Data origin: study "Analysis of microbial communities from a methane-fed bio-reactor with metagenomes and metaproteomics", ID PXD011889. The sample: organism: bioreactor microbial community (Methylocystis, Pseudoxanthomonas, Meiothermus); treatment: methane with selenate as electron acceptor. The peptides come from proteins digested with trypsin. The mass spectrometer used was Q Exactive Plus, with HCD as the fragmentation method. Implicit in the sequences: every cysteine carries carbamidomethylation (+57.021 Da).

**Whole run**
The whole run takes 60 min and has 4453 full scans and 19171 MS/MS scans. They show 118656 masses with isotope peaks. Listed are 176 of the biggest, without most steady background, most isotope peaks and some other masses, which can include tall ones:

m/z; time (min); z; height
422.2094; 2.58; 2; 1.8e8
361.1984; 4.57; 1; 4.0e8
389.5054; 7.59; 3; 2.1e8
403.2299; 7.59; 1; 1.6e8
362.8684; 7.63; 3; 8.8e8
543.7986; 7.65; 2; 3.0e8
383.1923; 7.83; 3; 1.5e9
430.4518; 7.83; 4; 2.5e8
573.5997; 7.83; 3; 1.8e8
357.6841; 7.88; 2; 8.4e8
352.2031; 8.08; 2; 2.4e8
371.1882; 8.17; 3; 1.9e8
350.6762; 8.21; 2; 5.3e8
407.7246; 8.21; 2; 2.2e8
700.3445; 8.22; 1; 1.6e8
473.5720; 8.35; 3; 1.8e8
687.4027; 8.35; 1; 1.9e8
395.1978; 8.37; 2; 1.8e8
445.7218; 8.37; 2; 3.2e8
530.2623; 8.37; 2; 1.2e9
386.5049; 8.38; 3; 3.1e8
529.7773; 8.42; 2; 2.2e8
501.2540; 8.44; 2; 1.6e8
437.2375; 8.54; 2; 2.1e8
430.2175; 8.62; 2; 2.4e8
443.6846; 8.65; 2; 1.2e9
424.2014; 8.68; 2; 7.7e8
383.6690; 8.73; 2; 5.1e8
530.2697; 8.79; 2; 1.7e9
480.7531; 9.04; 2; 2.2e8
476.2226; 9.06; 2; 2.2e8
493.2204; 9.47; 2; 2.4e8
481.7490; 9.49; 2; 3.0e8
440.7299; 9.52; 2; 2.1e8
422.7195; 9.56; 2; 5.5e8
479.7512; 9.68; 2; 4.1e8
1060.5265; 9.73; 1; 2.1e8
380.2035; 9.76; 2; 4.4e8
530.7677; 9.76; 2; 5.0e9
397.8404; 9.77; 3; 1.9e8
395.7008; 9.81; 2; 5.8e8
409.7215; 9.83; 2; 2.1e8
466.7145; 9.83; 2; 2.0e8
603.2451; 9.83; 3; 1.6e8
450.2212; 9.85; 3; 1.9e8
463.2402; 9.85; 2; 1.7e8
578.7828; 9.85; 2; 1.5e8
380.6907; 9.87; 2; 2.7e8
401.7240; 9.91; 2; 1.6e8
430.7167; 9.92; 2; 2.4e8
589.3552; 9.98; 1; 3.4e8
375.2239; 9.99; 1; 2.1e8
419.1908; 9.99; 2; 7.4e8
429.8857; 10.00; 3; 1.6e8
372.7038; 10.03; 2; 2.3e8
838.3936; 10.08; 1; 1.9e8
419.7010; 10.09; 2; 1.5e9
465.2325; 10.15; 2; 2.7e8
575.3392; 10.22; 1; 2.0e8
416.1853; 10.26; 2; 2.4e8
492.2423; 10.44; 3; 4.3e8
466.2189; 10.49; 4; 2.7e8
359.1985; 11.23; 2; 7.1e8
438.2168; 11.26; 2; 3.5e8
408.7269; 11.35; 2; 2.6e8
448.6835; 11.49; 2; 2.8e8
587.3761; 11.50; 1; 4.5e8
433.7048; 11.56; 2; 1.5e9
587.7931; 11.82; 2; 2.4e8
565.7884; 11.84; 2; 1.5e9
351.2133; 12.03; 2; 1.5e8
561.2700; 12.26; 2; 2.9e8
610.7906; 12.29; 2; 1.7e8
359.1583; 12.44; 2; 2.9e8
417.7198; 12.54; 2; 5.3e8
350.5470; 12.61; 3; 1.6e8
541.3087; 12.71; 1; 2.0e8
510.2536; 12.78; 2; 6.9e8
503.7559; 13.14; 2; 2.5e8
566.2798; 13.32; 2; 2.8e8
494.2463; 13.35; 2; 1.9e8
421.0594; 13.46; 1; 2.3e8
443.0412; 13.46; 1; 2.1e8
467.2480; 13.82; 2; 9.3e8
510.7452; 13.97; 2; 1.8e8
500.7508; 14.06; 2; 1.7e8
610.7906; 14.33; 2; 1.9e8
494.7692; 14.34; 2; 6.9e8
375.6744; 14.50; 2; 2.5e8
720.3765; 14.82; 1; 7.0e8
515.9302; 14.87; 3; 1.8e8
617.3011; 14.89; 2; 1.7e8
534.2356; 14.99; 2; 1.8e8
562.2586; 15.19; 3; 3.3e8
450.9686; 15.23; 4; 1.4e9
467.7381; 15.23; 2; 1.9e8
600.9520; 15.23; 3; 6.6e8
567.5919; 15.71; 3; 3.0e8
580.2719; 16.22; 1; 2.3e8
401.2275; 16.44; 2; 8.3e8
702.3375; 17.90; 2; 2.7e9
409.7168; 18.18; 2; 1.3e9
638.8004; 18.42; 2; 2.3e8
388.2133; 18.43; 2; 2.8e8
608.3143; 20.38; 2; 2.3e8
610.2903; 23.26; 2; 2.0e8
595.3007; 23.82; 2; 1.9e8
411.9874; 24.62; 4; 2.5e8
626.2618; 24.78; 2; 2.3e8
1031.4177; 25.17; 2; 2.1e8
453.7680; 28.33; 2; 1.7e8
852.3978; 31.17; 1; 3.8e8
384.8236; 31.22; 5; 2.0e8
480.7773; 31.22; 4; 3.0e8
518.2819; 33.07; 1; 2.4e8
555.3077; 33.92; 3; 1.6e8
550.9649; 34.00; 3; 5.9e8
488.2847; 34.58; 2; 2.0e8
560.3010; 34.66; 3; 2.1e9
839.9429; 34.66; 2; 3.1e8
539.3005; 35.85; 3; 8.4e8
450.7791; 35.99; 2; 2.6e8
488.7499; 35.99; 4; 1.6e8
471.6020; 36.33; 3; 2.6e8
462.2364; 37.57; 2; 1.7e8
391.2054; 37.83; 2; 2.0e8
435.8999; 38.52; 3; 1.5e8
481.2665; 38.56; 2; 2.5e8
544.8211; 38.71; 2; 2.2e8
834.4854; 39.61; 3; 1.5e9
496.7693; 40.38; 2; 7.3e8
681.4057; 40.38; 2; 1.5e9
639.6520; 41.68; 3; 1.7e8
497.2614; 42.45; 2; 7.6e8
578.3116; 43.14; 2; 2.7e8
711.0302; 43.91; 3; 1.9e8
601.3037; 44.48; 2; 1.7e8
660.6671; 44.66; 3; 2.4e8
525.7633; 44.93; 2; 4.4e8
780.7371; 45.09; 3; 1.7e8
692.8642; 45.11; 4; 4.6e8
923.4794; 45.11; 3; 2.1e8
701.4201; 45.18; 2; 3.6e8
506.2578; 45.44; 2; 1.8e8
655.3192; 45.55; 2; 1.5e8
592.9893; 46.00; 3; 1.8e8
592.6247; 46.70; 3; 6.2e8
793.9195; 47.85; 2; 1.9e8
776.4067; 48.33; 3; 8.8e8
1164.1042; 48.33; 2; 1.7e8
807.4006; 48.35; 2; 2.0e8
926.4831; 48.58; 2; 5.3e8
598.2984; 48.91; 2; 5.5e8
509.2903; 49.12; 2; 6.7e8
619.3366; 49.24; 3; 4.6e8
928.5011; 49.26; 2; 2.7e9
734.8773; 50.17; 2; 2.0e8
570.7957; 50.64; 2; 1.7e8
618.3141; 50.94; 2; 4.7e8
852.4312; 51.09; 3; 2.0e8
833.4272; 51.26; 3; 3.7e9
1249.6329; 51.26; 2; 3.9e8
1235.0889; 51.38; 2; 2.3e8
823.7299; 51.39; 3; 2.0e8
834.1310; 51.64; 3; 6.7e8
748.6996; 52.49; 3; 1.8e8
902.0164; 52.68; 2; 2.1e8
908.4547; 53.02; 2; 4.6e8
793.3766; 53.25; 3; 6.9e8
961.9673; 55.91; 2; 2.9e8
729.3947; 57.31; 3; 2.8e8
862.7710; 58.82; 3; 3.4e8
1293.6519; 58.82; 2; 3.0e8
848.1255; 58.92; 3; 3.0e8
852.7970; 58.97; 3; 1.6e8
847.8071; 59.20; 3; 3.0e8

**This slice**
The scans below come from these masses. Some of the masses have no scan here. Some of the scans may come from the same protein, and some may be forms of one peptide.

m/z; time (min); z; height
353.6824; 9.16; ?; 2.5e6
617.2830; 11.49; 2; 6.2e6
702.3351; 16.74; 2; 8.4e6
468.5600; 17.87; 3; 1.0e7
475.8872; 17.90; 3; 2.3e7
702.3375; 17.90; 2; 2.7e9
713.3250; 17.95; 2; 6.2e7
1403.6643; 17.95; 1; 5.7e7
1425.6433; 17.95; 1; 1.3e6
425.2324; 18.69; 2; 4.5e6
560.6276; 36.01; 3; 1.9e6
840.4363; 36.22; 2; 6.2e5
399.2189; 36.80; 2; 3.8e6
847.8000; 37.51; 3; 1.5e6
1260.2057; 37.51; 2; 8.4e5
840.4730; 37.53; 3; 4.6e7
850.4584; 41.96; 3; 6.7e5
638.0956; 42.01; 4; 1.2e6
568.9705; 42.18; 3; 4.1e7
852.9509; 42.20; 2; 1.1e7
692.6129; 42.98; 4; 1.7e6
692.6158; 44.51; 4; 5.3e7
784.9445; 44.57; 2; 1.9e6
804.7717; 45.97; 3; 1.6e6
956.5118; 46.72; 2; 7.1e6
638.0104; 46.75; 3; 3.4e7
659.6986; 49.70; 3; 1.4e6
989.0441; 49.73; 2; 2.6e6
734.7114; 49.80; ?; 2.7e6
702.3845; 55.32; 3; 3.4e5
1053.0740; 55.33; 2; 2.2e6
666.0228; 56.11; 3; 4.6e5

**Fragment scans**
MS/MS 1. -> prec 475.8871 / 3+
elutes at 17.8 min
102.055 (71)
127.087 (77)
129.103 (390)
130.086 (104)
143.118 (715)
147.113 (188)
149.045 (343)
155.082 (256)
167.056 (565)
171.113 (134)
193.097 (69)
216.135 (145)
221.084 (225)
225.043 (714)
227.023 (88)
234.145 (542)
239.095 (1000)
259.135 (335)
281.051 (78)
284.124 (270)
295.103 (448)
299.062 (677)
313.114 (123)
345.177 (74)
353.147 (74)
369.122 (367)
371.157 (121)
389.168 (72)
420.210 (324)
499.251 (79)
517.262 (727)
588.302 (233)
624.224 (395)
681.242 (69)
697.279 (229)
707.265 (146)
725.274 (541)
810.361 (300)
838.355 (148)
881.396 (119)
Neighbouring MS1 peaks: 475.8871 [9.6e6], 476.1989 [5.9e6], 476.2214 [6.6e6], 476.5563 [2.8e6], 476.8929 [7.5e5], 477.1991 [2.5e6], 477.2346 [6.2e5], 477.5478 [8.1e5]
Sequence: GLSNDDTIAPGESK with a sodium ion in place of a proton (+21.982 Da) (unlocalised)
Confidence in the match: 90%
Close rivals: none
From: Methane monooxygenase/ammonia monooxygenase subunit B (LMG27198_06180, A0A9W6GU36, Methylocystis echinoides)
Interpreted peaks:
- 517.262: y5
- 143.118: a2
- 234.145: y2
- 725.274: b7
- 624.224: b6
- 129.103: y1-H2O
- 259.135: y5^2
- 420.210: y4
- 810.361: a8
- 284.124: int(PGE)
- 155.082: int(PG)
- 588.302: y6
- 697.279: a7
- 147.113: y1
- 838.355: b8
- 707.265: b7-H2O
- 216.135: y2-H2O
- 171.113: b2
- 371.157: int(PGES)
- 130.086: y1-NH3
- 499.251: y5-H2O
- 127.087: int(PG-CO)
- 345.177: y3-H2O
- 102.055: imm(E)

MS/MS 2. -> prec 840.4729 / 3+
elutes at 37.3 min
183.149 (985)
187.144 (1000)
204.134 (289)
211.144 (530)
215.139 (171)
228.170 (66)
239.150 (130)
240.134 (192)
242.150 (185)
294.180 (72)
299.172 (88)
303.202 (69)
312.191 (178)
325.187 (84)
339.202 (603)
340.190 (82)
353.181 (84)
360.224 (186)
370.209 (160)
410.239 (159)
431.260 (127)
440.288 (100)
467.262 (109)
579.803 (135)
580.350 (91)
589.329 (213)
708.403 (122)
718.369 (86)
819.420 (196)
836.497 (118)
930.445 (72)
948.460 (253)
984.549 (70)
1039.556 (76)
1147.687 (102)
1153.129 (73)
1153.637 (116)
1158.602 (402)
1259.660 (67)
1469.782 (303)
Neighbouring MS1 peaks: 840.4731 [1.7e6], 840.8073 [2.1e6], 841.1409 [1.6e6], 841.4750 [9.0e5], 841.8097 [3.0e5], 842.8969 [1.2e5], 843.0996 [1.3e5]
Sequence: TIPLQAGLQKPLTPIETEGTAGVGK
Confidence in the match: 99%
Close rivals: none
From: Methane monooxygenase/ammonia monooxygenase subunit B (LMG27198_06180, A0A9W6GU36, Methylocystis echinoides)
Interpreted peaks:
- 187.144: a2
- 183.149: int(IP-CO)
- 339.202: int(PLQ)
- 211.144: int(IP)
- 1158.602: y12
- 1469.782: y15
- 204.134: y2
- 948.460: y10
- 589.329: y7
- 819.420: y9
- 360.224: y4
- 242.150: int(LQ)
- 312.191: b3
- 215.139: b2
- 370.209: int(LQAG)
- 410.239: int(PLQA)
- 579.803: y12^2
- 431.260: y5
- 1153.637: y23^2 iso1
- 467.262: int(PLQAG)
- 1147.687: b11
- 440.288: int(KPLT)
- 299.172: int(GLQ)
- 718.369: y8
- 1039.556: y21-NH3^2
- 1153.129: y23^2
- 930.445: y10-H2O
- 294.180: b3-H2O
- 303.202: y3

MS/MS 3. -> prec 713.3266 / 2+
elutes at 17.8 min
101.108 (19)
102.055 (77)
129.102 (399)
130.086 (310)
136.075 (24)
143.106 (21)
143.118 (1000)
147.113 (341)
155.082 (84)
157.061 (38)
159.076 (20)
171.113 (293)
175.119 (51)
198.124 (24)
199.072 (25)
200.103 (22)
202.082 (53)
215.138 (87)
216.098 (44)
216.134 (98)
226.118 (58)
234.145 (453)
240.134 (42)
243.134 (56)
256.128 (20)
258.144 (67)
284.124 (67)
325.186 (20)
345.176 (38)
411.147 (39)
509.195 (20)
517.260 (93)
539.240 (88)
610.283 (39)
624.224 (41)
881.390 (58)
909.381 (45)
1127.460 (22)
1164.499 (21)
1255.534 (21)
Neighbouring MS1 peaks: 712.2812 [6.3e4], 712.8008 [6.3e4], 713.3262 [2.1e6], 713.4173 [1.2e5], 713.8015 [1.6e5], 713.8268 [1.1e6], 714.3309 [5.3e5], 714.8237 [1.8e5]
Same neutral mass as scan 1, in a different charge state and at about the same time. Recurring here: scan 1's b2, b6, y1, y2 and y5.
Sequence: GLSNDDTIAPGESK and a sodium ion in place of a proton (+21.982 Da), position not fixed by the fragments
Confidence in the match: 90%
Close rivals: none
From: Methane monooxygenase/ammonia monooxygenase subunit B (LMG27198_06180, A0A9W6GU36, Methylocystis echinoides)
Interpreted peaks:
- 143.118: a2
- 234.145: y2
- 129.102: y1-H2O
- 147.113: y1
- 130.086: y1-NH3
- 171.113: b2
- 216.134: y2-H2O
- 517.260: y5
- 215.138: int(TI)
- 155.082: int(PG)
- 102.055: imm(E)
- 284.124: int(PGE)
- 258.144: b3
- 881.390: a9
- 226.118: int(APG)
- 202.082: int(SN)
- 909.381: b9
- 240.134: b3-H2O
- 624.224: b6
- 345.176: y3-H2O
- 1255.534: y12
- 509.195: b5
- 101.108: imm(K)

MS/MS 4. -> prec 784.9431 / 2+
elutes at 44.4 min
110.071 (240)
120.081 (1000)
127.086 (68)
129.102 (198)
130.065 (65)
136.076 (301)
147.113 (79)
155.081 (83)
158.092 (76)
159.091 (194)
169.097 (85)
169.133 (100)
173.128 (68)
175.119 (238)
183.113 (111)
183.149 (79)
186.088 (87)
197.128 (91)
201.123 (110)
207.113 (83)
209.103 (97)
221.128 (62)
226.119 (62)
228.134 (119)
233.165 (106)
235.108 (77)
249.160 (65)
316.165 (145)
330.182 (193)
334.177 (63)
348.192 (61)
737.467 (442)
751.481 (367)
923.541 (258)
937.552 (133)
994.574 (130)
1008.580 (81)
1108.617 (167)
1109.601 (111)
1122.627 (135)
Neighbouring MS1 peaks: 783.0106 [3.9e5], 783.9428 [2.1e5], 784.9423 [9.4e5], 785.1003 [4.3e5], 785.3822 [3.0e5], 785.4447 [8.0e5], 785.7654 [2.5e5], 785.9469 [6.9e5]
Sequence: no confident match

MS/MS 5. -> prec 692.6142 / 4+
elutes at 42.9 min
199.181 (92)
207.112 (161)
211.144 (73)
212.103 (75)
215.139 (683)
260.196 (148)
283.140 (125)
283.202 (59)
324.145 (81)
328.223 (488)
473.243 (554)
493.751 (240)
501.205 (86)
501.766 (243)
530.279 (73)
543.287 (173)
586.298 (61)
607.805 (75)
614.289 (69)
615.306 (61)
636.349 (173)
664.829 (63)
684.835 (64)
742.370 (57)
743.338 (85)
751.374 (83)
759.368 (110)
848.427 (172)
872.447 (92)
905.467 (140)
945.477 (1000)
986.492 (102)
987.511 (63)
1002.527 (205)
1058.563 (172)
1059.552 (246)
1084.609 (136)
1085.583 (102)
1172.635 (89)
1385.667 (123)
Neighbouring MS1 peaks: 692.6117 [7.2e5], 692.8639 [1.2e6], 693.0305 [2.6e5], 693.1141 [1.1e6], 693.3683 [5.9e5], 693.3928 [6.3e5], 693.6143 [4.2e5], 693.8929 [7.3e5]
Sequence: WHVHAQINVEGGGPIIGPGQW[Dioxidation]IEIK
Confidence in the match: 80%
Close rivals: none
From: Methane monooxygenase/ammonia monooxygenase subunit B (LMG27198_06180, A0A9W6GU36, Methylocystis echinoides), if the peptide is right
Interpreted peaks:
- 1059.552: y9
- 501.766: y8^2
- 493.751: b8^2
- 1002.527: y8
- 543.287: b9^2
- 260.196: y2
- 905.467: y7
- 283.140: int(PGQ)
- 1385.667: b13
- 759.368: b6
- 986.492: b8
- 872.447: b7
- 1172.635: y10
- 501.205: int(PGQW[Dioxidation])
- 743.338: int(PGQW[Dioxidation]IE)
- 324.145: b2
- 607.805: b10^2
- 212.103: int(GGP)
- 530.279: y9^2
- 614.289: int(PGQW[Dioxidation]I)
- 684.835: b13-NH3^2
- 664.829: b12^2

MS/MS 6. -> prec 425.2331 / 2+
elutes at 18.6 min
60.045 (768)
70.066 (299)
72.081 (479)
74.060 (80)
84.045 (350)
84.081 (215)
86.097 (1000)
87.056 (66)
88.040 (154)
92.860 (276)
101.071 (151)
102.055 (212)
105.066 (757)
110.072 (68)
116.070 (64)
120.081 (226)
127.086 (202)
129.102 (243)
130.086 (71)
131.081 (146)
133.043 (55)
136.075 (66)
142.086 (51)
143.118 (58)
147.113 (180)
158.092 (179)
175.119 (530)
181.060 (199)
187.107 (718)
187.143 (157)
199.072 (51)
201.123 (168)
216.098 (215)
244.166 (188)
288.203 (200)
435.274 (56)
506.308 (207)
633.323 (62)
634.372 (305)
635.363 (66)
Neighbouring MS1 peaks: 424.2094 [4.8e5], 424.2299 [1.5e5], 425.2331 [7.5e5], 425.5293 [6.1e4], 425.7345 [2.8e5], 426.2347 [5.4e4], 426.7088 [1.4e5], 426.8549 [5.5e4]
Sequence: SQQAFLR
Confidence in the match: 98%
Close rivals: none
From: Methane monooxygenase/ammonia monooxygenase subunit B (LMG27198_06180, A0A9W6GU36, Methylocystis echinoides)
Interpreted peaks:
- 86.097: imm(L/I)
- 60.045: a1
- 175.119: y1
- 84.045: imm(Q-NH3)
- 634.372: y5
- 120.081: imm(F)
- 216.098: b2
- 506.308: y4
- 288.203: y2
- 158.092: y1-NH3
- 101.071: imm(Q)
- 435.274: y3
- 199.072: b2-NH3

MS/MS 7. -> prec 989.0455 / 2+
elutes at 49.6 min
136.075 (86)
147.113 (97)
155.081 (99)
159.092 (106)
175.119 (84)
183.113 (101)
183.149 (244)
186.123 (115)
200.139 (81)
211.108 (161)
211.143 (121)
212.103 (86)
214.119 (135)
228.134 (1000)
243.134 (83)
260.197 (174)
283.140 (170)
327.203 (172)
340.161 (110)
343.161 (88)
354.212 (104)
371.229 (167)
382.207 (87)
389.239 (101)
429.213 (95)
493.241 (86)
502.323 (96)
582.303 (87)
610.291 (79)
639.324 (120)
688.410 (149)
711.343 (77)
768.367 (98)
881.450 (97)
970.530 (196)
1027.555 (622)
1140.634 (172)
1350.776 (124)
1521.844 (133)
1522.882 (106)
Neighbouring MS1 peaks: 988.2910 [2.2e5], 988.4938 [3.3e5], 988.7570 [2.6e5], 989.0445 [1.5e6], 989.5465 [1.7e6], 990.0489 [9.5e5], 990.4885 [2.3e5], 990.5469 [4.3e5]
Sequence: INVEGGGPIIGPGQWIEIK
Confidence in the match: 99%
Close rivals: none
From: Methane monooxygenase/ammonia monooxygenase subunit B (LMG27198_06180, A0A9W6GU36, Methylocystis echinoides)
Interpreted peaks:
- 228.134: b2
- 1027.555: y9
- 183.149: int(PI-CO)
- 970.530: y8
- 260.197: y2
- 1140.634: y10
- 327.203: b3
- 283.140: int(PGQ)
- 371.229: y3-H2O
- 211.108: b2-NH3
- 214.119: int(NV)
- 1521.844: y15
- 1350.776: y12
- 211.143: int(PI)
- 186.123: int(NV-CO)
- 340.161: int(GPGQ)
- 159.092: imm(W)
- 389.239: y3
- 155.081: int(GP)
- 147.113: y1
- 502.323: y4
- 429.213: int(WIE)
- 343.161: int(NVE)
- 582.303: int(PGQWI)
- 212.103: int(GGP)
- 243.134: int(IE)
- 200.139: a2
- 711.343: int(PGQWIE)

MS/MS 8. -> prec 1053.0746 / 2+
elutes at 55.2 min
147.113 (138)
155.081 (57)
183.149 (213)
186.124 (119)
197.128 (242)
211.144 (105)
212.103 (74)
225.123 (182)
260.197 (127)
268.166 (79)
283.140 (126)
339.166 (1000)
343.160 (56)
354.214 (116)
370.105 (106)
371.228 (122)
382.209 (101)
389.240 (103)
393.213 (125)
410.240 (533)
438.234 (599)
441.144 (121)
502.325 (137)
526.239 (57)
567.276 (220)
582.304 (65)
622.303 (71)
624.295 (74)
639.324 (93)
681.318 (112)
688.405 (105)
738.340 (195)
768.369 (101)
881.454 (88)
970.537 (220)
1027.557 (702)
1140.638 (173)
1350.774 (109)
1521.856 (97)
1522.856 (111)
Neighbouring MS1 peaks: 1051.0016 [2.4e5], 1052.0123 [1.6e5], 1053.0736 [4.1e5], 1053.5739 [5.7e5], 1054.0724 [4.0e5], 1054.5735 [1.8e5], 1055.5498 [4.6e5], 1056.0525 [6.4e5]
Against scan 7, the neutral mass is about 128.06 Da heavier. Recurring here: that scan's y2, y3, y4, y8, y9, y10, y12 and y15.
Sequence: QINVEGGGPIIGPGQWIEIK
Confidence in the match: 99%
Close rivals: none
From: Methane monooxygenase/ammonia monooxygenase subunit B (LMG27198_06180, A0A9W6GU36, Methylocystis echinoides)
Interpreted peaks:
- 339.166: b3-NH3
- 1027.557: y9
- 438.234: b4-NH3
- 970.537: y8
- 567.276: b5-NH3
- 183.149: int(PI-CO)
- 738.340: b8-NH3
- 225.123: b2-NH3
- 1140.638: y10
- 147.113: y1
- 502.325: y4
- 260.197: y2
- 283.140: int(PGQ)
- 371.228: y3-H2O
- 681.318: b7-NH3
- 1522.856: y15 iso1
- 1350.774: y12
- 211.144: int(PI)
- 688.405: y5
- 389.240: y3
- 1521.856: y15
- 268.166: int(GPI)
- 624.295: b6-NH3
- 212.103: int(GGP)
- 582.304: int(PGQWI)
- 155.081: int(GP)
- 343.160: int(NVE)

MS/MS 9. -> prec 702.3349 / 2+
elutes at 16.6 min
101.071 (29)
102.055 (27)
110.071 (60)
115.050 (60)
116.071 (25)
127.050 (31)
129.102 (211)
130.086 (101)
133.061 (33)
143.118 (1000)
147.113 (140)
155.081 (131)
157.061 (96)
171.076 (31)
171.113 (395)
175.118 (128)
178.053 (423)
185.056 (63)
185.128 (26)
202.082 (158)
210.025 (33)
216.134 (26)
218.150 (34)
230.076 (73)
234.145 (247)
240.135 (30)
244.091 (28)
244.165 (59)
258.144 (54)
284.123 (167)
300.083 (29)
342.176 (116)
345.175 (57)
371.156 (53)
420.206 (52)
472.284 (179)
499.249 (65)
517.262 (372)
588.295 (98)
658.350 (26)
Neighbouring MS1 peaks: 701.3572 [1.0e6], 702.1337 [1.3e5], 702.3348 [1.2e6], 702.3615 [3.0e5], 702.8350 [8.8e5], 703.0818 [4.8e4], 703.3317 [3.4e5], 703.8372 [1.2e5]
Compared with scan 3, the neutral mass is about 21.98 Da lighter. Recurring here: that scan's b2, b3, y1, y2 and y5.
Sequence: GLSNDDTIAPGESK
Confidence in the match: 99%
Close rivals: none
From: Methane monooxygenase/ammonia monooxygenase subunit B (LMG27198_06180, A0A9W6GU36, Methylocystis echinoides)
Interpreted peaks:
- 143.118: a2
- 171.113: b2
- 517.262: y5
- 234.145: y2
- 129.102: y1-H2O
- 284.123: int(PGE)
- 202.082: int(SN)
- 147.113: y1
- 155.081: int(PG)
- 130.086: y1-NH3
- 588.295: y6
- 230.076: int(ND)
- 499.249: y5-H2O
- 345.175: y3-H2O
- 258.144: b3
- 371.156: int(PGES)
- 420.206: y4
- 240.135: b3-H2O
- 102.055: imm(E)
- 216.134: y2-H2O
- 185.128: int(IA)

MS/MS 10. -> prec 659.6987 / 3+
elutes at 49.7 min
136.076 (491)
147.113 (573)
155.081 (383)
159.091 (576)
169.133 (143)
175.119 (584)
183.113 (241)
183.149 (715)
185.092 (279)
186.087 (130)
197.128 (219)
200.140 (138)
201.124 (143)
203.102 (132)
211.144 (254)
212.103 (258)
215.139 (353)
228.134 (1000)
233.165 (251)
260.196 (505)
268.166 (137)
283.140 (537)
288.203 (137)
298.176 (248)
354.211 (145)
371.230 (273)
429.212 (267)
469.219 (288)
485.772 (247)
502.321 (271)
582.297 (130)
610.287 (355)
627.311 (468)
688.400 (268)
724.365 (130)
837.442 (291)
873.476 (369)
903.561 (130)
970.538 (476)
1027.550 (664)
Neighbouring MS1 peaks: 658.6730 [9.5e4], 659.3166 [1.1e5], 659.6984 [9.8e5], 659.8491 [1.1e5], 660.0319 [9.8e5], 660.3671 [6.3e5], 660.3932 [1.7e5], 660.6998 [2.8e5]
Same neutral mass as scan 7, at another charge and at about the same time. Recurring here: scan 7's b2, y1, y2, y4, y8 and y9.
Sequence: INVEGGGPIIGPGQWIEIK
Confidence in the match: 99%
Close rivals: none
From: Methane monooxygenase/ammonia monooxygenase subunit B (LMG27198_06180, A0A9W6GU36, Methylocystis echinoides)
Interpreted peaks:
- 228.134: b2
- 183.149: int(PI-CO)
- 1027.550: y9
- 159.091: imm(W)
- 147.113: y1
- 283.140: int(PGQ)
- 260.196: y2
- 970.538: y8
- 627.311: b7
- 155.081: int(GP)
- 873.476: y7
- 610.287: b7-NH3
- 837.442: b9
- 469.219: int(PGQW)
- 371.230: y3-H2O
- 502.321: y4
- 688.400: y5
- 429.212: int(WIE)
- 212.103: int(GGP)
- 211.144: int(PI)
- 485.772: y8^2
- 200.140: a2
- 268.166: int(GPI)
- 186.087: int(GQ)
- 724.365: b8

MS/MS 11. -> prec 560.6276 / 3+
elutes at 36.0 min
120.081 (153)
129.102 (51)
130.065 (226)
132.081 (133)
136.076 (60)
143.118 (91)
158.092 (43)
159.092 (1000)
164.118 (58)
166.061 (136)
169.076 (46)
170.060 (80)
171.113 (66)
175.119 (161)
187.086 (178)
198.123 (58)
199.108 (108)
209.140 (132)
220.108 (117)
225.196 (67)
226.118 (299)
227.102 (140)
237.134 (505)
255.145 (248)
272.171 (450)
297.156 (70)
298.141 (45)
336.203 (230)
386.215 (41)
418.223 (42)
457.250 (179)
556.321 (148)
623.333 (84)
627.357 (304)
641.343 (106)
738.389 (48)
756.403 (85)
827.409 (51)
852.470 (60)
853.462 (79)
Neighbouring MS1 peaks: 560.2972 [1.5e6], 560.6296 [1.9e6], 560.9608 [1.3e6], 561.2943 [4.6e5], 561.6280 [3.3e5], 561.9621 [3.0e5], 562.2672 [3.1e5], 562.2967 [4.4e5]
Sequence: VHVFSAWPQ[Deamidated]AVANPR
Confidence in the match: 95%
Close rivals: VHVFSAWPQAVANPR at M+1 (confidence 5%)
The 1 Da shift has two readings: isotope or deamidation.
From: Methane monooxygenase/ammonia monooxygenase subunit B (LMG27198_06180, A0A9W6GU36, Methylocystis echinoides)
Interpreted peaks (best match):
- 159.092: imm(W)
- 237.134: b2
- 272.171: y2
- 627.357: y6
- 255.145: y2-NH3
- 336.203: b3
- 457.250: y4
- 175.119: y1
- 120.081: imm(F)
- 556.321: y5
- 227.102: int(PQ[Deamidated])
- 209.140: a2
- 199.108: int(PQ[Deamidated]-CO)
- 641.343: b6
- 143.118: int(AV-CO)
- 756.403: y7
- 623.333: b6-H2O
- 171.113: int(AV)
- 298.141: int(PQ[Deamidated]A)
- 158.092: y1-NH3
- 386.215: y3

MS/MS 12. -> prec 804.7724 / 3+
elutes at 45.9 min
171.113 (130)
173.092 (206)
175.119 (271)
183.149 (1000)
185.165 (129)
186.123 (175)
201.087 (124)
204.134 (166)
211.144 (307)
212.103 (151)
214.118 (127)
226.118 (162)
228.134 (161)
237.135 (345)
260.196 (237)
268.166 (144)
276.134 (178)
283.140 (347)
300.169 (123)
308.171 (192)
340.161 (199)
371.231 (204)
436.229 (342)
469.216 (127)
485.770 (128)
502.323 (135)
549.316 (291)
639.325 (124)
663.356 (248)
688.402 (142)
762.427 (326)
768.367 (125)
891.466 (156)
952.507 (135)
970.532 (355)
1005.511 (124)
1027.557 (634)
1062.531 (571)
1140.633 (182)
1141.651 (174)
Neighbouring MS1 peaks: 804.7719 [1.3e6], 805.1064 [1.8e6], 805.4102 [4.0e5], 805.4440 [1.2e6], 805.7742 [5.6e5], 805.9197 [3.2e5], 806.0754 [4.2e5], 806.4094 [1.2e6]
Relative to scan 8, the neutral mass is about 307.16 Da heavier. Shared peaks include that scan's y2, y4, y5, y8, y9 and y10.
Sequence: VHAQINVEGGGPIIGPGQWIEIK
Confidence in the match: 99%
Close rivals: none
From: Methane monooxygenase/ammonia monooxygenase subunit B (LMG27198_06180, A0A9W6GU36, Methylocystis echinoides)
Interpreted peaks:
- 183.149: int(PI-CO)
- 1027.557: y9
- 1062.531: b11
- 970.532: y8
- 283.140: int(PGQ)
- 237.135: b2
- 436.229: b4
- 762.427: b7
- 211.144: int(PI)
- 549.316: b5
- 663.356: b6
- 260.196: y2
- 371.231: y3-H2O
- 340.161: int(GPGQ)
- 308.171: b3
- 1140.633: y10
- 186.123: int(NV-CO)
- 228.134: int(IN)
- 891.466: b8
- 212.103: int(GGP)
- 268.166: int(GPI)
- 688.402: y5
- 502.323: y4
- 171.113: int(IG)
- 485.770: y8^2
- 214.118: int(NV)
- 469.216: int(PGQW)
- 1005.511: b10
- 300.169: int(WI)

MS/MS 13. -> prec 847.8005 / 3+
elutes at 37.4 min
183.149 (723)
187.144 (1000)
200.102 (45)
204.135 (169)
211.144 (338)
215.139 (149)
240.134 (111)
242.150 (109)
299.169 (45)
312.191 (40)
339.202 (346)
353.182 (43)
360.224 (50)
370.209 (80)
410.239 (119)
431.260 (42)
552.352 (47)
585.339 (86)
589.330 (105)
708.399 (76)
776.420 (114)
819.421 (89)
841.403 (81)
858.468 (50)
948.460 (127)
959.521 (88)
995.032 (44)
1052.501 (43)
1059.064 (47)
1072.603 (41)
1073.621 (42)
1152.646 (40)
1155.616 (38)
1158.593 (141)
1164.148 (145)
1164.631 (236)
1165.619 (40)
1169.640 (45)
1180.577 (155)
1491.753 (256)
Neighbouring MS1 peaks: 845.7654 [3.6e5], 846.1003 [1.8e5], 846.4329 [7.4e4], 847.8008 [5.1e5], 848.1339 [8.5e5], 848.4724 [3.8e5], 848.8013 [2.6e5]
Sequence: no confident match

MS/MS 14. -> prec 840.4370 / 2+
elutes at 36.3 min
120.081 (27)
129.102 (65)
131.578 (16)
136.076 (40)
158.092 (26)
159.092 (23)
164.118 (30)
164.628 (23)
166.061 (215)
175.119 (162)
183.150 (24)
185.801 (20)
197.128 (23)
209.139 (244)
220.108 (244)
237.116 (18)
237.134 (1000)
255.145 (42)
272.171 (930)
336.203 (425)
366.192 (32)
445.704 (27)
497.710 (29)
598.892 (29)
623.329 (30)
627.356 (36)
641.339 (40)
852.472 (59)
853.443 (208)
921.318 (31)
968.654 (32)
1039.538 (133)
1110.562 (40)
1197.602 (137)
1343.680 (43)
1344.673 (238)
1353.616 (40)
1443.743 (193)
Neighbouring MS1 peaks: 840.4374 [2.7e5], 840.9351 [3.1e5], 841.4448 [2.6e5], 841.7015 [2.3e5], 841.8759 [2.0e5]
Same neutral mass as scan 11, at another charge and at about the same time. Recurring here: scan 11's b2, b3, b6, y1, y2 and y6.
Sequence: VHVFSAWPQ[Deamidated]AVANPR
Confidence in the match: 50%
Close rivals: VHVFSAWPQAVAN[Deamidated]PR (confidence 45%)
Localization is not certain.
From: Methane monooxygenase/ammonia monooxygenase subunit B (LMG27198_06180, A0A9W6GU36, Methylocystis echinoides)
Interpreted peaks (best match):
- 237.134: b2
- 272.171: y2
- 336.203: b3
- 209.139: a2
- 1344.673: y12
- 853.443: y8
- 1443.743: y13
- 175.119: y1
- 1197.602: y11
- 1039.538: y9
- 255.145: y2-NH3
- 1110.562: y10
- 641.339: b6
- 627.356: y6
- 623.329: b6-H2O
- 120.081: imm(F)
- 158.092: y1-NH3
- 159.092: imm(W)

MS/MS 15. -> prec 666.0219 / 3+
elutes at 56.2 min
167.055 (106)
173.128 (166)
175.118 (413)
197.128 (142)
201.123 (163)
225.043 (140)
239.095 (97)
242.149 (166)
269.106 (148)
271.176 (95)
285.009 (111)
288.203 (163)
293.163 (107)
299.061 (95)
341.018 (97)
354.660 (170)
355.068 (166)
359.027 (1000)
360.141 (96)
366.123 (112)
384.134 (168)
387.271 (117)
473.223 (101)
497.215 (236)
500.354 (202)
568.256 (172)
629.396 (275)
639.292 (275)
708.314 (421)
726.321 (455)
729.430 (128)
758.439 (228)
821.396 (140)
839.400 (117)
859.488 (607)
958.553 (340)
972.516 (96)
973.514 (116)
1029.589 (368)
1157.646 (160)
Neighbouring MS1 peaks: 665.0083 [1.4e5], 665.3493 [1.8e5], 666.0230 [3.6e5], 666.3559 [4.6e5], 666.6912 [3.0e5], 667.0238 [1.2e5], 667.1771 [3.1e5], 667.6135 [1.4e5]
Sequence: HMDIAASIQAVTEEIVLR
Confidence in the match: 50%
Close rivals: HMDLAASIQAVTEEIVLR (confidence 50%)
These differ only by I and L, which have the same mass.
From: Carbamoyltransferase (F7D13_08330, A0ABX6EJJ1, Methylocystis rosea)
Interpreted peaks (best match):
- 859.488: y7
- 726.321: b7
- 708.314: b7-H2O
- 175.118: y1
- 1029.589: y9
- 958.553: y8
- 629.396: y5
- 639.292: b6
- 497.215: b4
- 758.439: y6
- 500.354: y4
- 568.256: b5
- 354.660: b7-H2O^2
- 384.134: b3
- 242.149: int(IQ)
- 173.128: int(SI-CO)
- 288.203: y2
- 201.123: int(SI)
- 1157.646: y10
- 269.106: b2
- 821.396: b8-H2O
- 387.271: y3
- 839.400: b8
- 366.123: b3-H2O
- 473.223: int(TEEI)
- 360.141: int(TEE)
- 271.176: y2-NH3

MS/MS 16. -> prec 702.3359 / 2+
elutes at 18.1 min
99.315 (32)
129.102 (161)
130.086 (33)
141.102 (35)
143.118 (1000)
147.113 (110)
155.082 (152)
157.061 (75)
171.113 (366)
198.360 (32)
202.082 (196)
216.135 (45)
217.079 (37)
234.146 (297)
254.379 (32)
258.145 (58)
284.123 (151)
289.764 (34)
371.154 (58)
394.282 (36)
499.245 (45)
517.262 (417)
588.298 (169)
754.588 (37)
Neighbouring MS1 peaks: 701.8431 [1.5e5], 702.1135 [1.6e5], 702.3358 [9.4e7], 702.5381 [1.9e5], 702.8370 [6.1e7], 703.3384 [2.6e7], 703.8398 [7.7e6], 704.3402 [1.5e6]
Same precursor as scan 9, but 2 min later. The peaks in common include that scan's b2, b3, y1, y2, y5 and y6.
Sequence: GLSNDDTIAPGESK
Confidence in the match: 90%
Close rivals: none
From: Methane monooxygenase/ammonia monooxygenase subunit B (LMG27198_06180, A0A9W6GU36, Methylocystis echinoides)
Interpreted peaks:
- 143.118: a2
- 517.262: y5
- 171.113: b2
- 234.146: y2
- 202.082: int(SN)
- 588.298: y6
- 129.102: y1-H2O
- 155.082: int(PG)
- 284.123: int(PGE)
- 147.113: y1
- 371.154: int(PGES)
- 258.145: b3
- 216.135: y2-H2O
- 130.086: y1-NH3

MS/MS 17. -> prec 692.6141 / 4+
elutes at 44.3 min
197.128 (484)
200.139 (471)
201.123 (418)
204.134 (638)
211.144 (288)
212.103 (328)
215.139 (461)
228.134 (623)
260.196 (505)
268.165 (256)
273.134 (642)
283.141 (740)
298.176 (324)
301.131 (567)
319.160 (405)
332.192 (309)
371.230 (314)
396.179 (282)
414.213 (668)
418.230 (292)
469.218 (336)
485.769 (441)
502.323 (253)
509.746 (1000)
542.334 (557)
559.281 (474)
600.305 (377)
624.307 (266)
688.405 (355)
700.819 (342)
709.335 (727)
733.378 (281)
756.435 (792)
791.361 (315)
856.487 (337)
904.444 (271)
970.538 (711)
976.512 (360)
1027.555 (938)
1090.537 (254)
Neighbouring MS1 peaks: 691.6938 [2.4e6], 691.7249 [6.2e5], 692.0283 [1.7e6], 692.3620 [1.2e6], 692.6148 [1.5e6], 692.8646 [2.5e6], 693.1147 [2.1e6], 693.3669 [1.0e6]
Sequence: W[Dioxidation]HVHAQINVEGGGPIIGPGQWIEIK
Confidence in the match: 35%
Close rivals: none
From: Methane monooxygenase/ammonia monooxygenase subunit B (LMG27198_06180, A0A9W6GU36, Methylocystis echinoides), if the peptide is right
Interpreted peaks:
- 509.746: b8^2
- 1027.555: y9
- 283.141: int(PGQ)
- 709.335: b13^2
- 970.538: y8
- 260.196: y2
- 559.281: b9^2
- 485.769: y8^2
- 688.405: y5
- 700.819: b13-NH3^2
- 469.218: int(PGQW)
- 212.103: int(GGP)
- 791.361: b6
- 371.230: y3-H2O
- 396.179: b6^2
- 904.444: b7
- 268.165: int(GPI)
- 502.323: y4

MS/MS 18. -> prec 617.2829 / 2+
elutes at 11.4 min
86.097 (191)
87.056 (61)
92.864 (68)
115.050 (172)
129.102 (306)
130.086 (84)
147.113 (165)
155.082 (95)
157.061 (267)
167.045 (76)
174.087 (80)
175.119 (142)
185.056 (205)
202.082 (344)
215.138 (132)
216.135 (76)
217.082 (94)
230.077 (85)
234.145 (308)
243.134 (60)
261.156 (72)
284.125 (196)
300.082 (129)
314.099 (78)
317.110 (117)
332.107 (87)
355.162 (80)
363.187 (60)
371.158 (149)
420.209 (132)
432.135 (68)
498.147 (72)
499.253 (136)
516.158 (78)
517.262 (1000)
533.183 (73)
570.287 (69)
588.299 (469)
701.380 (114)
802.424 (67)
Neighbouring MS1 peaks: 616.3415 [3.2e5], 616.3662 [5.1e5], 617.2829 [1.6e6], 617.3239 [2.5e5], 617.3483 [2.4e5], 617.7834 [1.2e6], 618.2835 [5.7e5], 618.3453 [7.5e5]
Compared with scan 9, this peptide measures about 170.10 Da lighter. The peaks in common include scan 9's y1, y2, y4, y5 and y6.
Sequence: SNDDTIAPGESK
Confidence in the match: 99%
Close rivals: none
From: Methane monooxygenase/ammonia monooxygenase subunit B (LMG27198_06180, A0A9W6GU36, Methylocystis echinoides)
Interpreted peaks:
- 517.262: y5
- 588.299: y6
- 202.082: b2
- 234.145: y2
- 129.102: y1-H2O
- 185.056: b2-NH3
- 284.125: int(PGE)
- 86.097: imm(L/I)
- 147.113: y1
- 371.158: int(PGES)
- 499.253: y5-H2O
- 215.138: int(TI)
- 420.209: y4
- 300.082: b3-NH3
- 317.110: b3
- 701.380: y7
- 155.082: int(PG)
- 217.082: int(DT)
- 332.107: int(DDT)
- 230.077: int(ND)
- 130.086: y1-NH3
- 355.162: int(APGE)
- 174.087: a2
- 314.099: int(DDT-H2O)
- 516.158: b5-NH3
- 216.135: y2-H2O
- 533.183: b5
- 570.287: y6-H2O
- 432.135: b4
- 802.424: y8
- 87.056: imm(N)
- 363.187: y3

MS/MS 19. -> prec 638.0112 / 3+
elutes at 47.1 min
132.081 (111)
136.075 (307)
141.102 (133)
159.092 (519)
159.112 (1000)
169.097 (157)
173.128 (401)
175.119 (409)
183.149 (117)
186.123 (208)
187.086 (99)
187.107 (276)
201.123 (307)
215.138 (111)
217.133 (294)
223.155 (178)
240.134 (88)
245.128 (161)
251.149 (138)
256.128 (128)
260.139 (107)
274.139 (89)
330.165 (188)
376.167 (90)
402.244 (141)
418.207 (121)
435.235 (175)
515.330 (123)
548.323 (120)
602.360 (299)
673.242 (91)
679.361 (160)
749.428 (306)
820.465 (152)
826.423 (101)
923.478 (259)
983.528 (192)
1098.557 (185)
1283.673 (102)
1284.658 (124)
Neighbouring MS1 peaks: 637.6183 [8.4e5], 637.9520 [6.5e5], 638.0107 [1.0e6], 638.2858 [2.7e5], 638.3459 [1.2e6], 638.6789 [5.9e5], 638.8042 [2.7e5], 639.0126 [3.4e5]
Sequence: SVSLEIGKDYAFSINLR
Confidence in the match: 99%
Close rivals: none
From: Methane monooxygenase/ammonia monooxygenase subunit B (LMG27198_06180, A0A9W6GU36, Methylocystis echinoides)
Interpreted peaks:
- 159.112: a2
- 175.119: y1
- 173.128: int(SL-CO)
- 136.075: imm(Y)
- 201.123: int(SL)
- 749.428: y6
- 602.360: y5
- 187.107: b2
- 186.123: int(GK)
- 983.528: y8
- 330.165: int(SLE)
- 1098.557: y9
- 169.097: b2-H2O
- 820.465: y7
- 402.244: y3
- 256.128: b3-H2O
- 515.330: y4
- 1283.673: y11
- 274.139: b3

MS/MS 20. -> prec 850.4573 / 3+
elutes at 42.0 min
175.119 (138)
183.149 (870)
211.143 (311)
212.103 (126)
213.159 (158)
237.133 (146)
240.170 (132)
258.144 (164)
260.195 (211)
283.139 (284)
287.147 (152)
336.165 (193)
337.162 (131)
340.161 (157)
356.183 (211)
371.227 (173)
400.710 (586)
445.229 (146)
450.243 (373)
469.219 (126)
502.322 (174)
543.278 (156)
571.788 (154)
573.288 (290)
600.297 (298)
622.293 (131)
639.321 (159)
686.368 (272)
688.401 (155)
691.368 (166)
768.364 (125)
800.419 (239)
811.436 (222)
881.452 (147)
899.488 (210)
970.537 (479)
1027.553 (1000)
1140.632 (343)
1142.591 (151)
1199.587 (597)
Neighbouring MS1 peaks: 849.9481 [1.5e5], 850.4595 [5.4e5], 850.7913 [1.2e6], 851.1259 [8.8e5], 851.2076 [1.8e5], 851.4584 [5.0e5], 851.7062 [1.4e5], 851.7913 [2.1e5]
Compared with scan 12, this peptide measures about 137.05 Da heavier. Shared peaks include that scan's y2, y4, y5, y8, y9 and y10. Moved by the same mass: scan 12's b3 to 445.229 (b4 here), b4 to 573.288 (b5 here), b5 to 686.368 (b6 here), b6 to 800.419 (b7 here), b7 to 899.488 (b8 here).
Sequence: HVHAQINVEGGGPIIGPGQWIEIK
Confidence in the match: 99%
Close rivals: none
From: Methane monooxygenase/ammonia monooxygenase subunit B (LMG27198_06180, A0A9W6GU36, Methylocystis echinoides)
Interpreted peaks:
- 1027.553: y9
- 183.149: int(PI-CO)
- 1199.587: b12
- 400.710: b7^2
- 970.537: y8
- 450.243: b8^2
- 1140.632: y10
- 211.143: int(PI)
- 600.297: b12^2
- 573.288: b5
- 283.139: int(PGQ)
- 686.368: b6
- 800.419: b7
- 260.195: y2
- 356.183: b3-H2O
- 899.488: b8
- 502.322: y4
- 371.227: y3-H2O
- 340.161: int(GPGQ)
- 543.278: b10^2
- 688.401: y5
- 571.788: b11^2
- 287.147: b5^2
- 445.229: b4
- 237.133: b2
- 337.162: int(HAQ)
- 212.103: int(GGP)
- 469.219: int(PGQW)

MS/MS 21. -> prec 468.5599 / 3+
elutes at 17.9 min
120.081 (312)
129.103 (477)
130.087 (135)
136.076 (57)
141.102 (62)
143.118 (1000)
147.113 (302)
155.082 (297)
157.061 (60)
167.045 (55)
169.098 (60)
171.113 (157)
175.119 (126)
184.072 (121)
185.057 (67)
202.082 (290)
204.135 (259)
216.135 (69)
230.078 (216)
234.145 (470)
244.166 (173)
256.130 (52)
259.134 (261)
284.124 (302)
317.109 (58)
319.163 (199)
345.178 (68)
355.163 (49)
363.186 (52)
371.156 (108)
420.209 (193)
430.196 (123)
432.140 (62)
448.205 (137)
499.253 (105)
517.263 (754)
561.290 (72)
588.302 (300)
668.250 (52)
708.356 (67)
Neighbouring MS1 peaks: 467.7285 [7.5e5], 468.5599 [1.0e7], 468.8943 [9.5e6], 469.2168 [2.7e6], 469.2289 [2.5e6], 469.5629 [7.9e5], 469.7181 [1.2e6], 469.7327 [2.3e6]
Same neutral mass as scan 16, in a different charge state and at about the same time. Recurring here: that scan's b2, y1, y2, y5 and y6.
Sequence: GLSNDDTIAPGESK
Confidence in the match: 99%
Close rivals: none
From: Methane monooxygenase/ammonia monooxygenase subunit B (LMG27198_06180, A0A9W6GU36, Methylocystis echinoides)
Interpreted peaks:
- 143.118: a2
- 517.263: y5
- 129.103: y1-H2O
- 234.145: y2
- 284.124: int(PGE)
- 147.113: y1
- 588.302: y6
- 155.082: int(PG)
- 202.082: int(SN)
- 259.134: y5^2
- 230.078: int(ND)
- 420.209: y4
- 171.113: b2
- 130.087: y1-NH3
- 430.196: int(LSND)
- 184.072: int(SN-H2O)
- 371.156: int(PGES)
- 499.253: y5-H2O
- 216.135: y2-H2O
- 345.178: y3-H2O
- 432.140: int(SNDD)
- 141.102: int(AP-CO)
- 169.098: int(AP)
- 317.109: int(SND)
- 363.186: y3
- 355.163: b4-NH3

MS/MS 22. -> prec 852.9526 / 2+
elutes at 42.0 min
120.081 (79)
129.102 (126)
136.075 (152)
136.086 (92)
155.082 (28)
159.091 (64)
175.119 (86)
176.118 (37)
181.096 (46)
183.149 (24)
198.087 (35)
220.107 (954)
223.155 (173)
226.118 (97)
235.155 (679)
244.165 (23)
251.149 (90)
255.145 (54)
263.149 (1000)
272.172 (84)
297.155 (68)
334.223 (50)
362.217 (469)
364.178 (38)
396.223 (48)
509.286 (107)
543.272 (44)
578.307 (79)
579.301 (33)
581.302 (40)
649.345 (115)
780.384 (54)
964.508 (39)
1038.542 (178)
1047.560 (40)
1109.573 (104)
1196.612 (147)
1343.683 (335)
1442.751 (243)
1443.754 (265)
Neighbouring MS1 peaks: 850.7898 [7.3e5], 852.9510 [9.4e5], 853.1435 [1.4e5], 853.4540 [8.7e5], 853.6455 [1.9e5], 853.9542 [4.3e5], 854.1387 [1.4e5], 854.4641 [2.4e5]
Sequence: [Delta:H(2)C(2)]-VHVFSAWPQAVANPR
Confidence in the match: 90%
Close rivals: none
From: Methane monooxygenase/ammonia monooxygenase subunit B (LMG27198_06180, A0A9W6GU36, Methylocystis echinoides)
Interpreted peaks:
- 263.149: b2
- 235.155: a2
- 362.217: b3
- 1343.683: y12
- 1443.754: y13 iso1
- 1442.751: y13
- 1038.542: y9
- 1196.612: y11
- 649.345: b6-H2O
- 509.286: b4
- 1109.573: y10
- 226.118: int(PQ)
- 175.119: y1
- 272.172: y2
- 578.307: b5-H2O
- 120.081: imm(F)
- 297.155: int(PQA)
- 159.091: imm(W)
- 255.145: y2-NH3
- 334.223: a3
- 396.223: int(PQAV)
- 581.302: int(PQAVAN)

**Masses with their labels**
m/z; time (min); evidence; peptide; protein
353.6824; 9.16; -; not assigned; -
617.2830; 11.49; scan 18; SNDDTIAPGESK; Methane monooxygenase/ammonia monooxygenase subunit B (A0A9W6GU36)
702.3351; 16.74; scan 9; GLSNDDTIAPGESK; Methane monooxygenase/ammonia monooxygenase subunit B (A0A9W6GU36)
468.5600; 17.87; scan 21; GLSNDDTIAPGESK; Methane monooxygenase/ammonia monooxygenase subunit B (A0A9W6GU36)
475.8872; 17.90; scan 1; GLSNDDTIAPGESK plus a sodium ion in place of a proton (+21.982 Da), site not determined; Methane monooxygenase/ammonia monooxygenase subunit B (A0A9W6GU36)
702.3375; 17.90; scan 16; GLSNDDTIAPGESK; Methane monooxygenase/ammonia monooxygenase subunit B (A0A9W6GU36)
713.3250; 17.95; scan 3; GLSNDDTIAPGESK + a sodium ion in place of a proton (+21.982 Da) (site open); Methane monooxygenase/ammonia monooxygenase subunit B (A0A9W6GU36)
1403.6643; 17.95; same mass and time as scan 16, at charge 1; GLSNDDTIAPGESK; Methane monooxygenase/ammonia monooxygenase subunit B (A0A9W6GU36)
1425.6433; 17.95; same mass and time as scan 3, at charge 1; GLSNDDTIAPGESK with a sodium ion in place of a proton (+21.982 Da); the site is not settled; Methane monooxygenase/ammonia monooxygenase subunit B (A0A9W6GU36)
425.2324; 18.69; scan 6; SQQAFLR; Methane monooxygenase/ammonia monooxygenase subunit B (A0A9W6GU36)
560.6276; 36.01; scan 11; VHVFSAWPQ[Deamidated]AVANPR; Methane monooxygenase/ammonia monooxygenase subunit B (A0A9W6GU36)
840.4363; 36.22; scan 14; VHVFSAWPQ[Deamidated]AVANPR (site uncertain); Methane monooxygenase/ammonia monooxygenase subunit B (A0A9W6GU36)
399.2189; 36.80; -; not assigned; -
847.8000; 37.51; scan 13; not assigned; -
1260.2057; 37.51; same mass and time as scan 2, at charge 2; TIPLQAGLQKPLTPIETEGTAGVGK; Methane monooxygenase/ammonia monooxygenase subunit B (A0A9W6GU36)
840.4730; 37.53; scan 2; TIPLQAGLQKPLTPIETEGTAGVGK; Methane monooxygenase/ammonia monooxygenase subunit B (A0A9W6GU36)
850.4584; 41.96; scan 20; HVHAQINVEGGGPIIGPGQWIEIK; Methane monooxygenase/ammonia monooxygenase subunit B (A0A9W6GU36)
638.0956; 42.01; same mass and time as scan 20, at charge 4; HVHAQINVEGGGPIIGPGQWIEIK; Methane monooxygenase/ammonia monooxygenase subunit B (A0A9W6GU36)
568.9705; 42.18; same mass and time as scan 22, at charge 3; [Delta:H(2)C(2)]-VHVFSAWPQAVANPR; Methane monooxygenase/ammonia monooxygenase subunit B (A0A9W6GU36)
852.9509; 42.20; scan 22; [Delta:H(2)C(2)]-VHVFSAWPQAVANPR; Methane monooxygenase/ammonia monooxygenase subunit B (A0A9W6GU36)
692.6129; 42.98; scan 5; WHVHAQINVEGGGPIIGPGQW[Dioxidation]IEIK (uncertain); Methane monooxygenase/ammonia monooxygenase subunit B (A0A9W6GU36), if the peptide is right
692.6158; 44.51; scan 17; W[Dioxidation]HVHAQINVEGGGPIIGPGQWIEIK (only a guess); Methane monooxygenase/ammonia monooxygenase subunit B (A0A9W6GU36), if the peptide is right
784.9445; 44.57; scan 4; not assigned; -
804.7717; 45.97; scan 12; VHAQINVEGGGPIIGPGQWIEIK; Methane monooxygenase/ammonia monooxygenase subunit B (A0A9W6GU36)
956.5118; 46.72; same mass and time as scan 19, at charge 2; SVSLEIGKDYAFSINLR; Methane monooxygenase/ammonia monooxygenase subunit B (A0A9W6GU36)
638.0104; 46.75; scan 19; SVSLEIGKDYAFSINLR; Methane monooxygenase/ammonia monooxygenase subunit B (A0A9W6GU36)
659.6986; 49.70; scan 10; INVEGGGPIIGPGQWIEIK; Methane monooxygenase/ammonia monooxygenase subunit B (A0A9W6GU36)
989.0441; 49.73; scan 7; INVEGGGPIIGPGQWIEIK; Methane monooxygenase/ammonia monooxygenase subunit B (A0A9W6GU36)
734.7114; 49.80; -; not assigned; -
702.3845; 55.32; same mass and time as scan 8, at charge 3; QINVEGGGPIIGPGQWIEIK; Methane monooxygenase/ammonia monooxygenase subunit B (A0A9W6GU36)
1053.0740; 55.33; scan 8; QINVEGGGPIIGPGQWIEIK; Methane monooxygenase/ammonia monooxygenase subunit B (A0A9W6GU36)
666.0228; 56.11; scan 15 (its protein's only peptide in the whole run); HMDIAASIQAVTEEIVLR (I or L uncertain); Carbamoyltransferase (A0ABX6EJJ1) (rests on one peptide)

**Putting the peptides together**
- Scans 1, 2, 3, 6, 7, 8, 9, 10, 11, 12, 14, 16, 18, 19, 20, 21 and 22: 10 peptides of Methane monooxygenase/ammonia monooxygenase subunit B (LMG27198_06180, A0A9W6GU36, Methylocystis echinoides). These scans cover residues 33-39, 67-81, 109-125, 133-156, 257-281 and 347-360 of its 419 residues. Scans 5 and 17 may belong here too.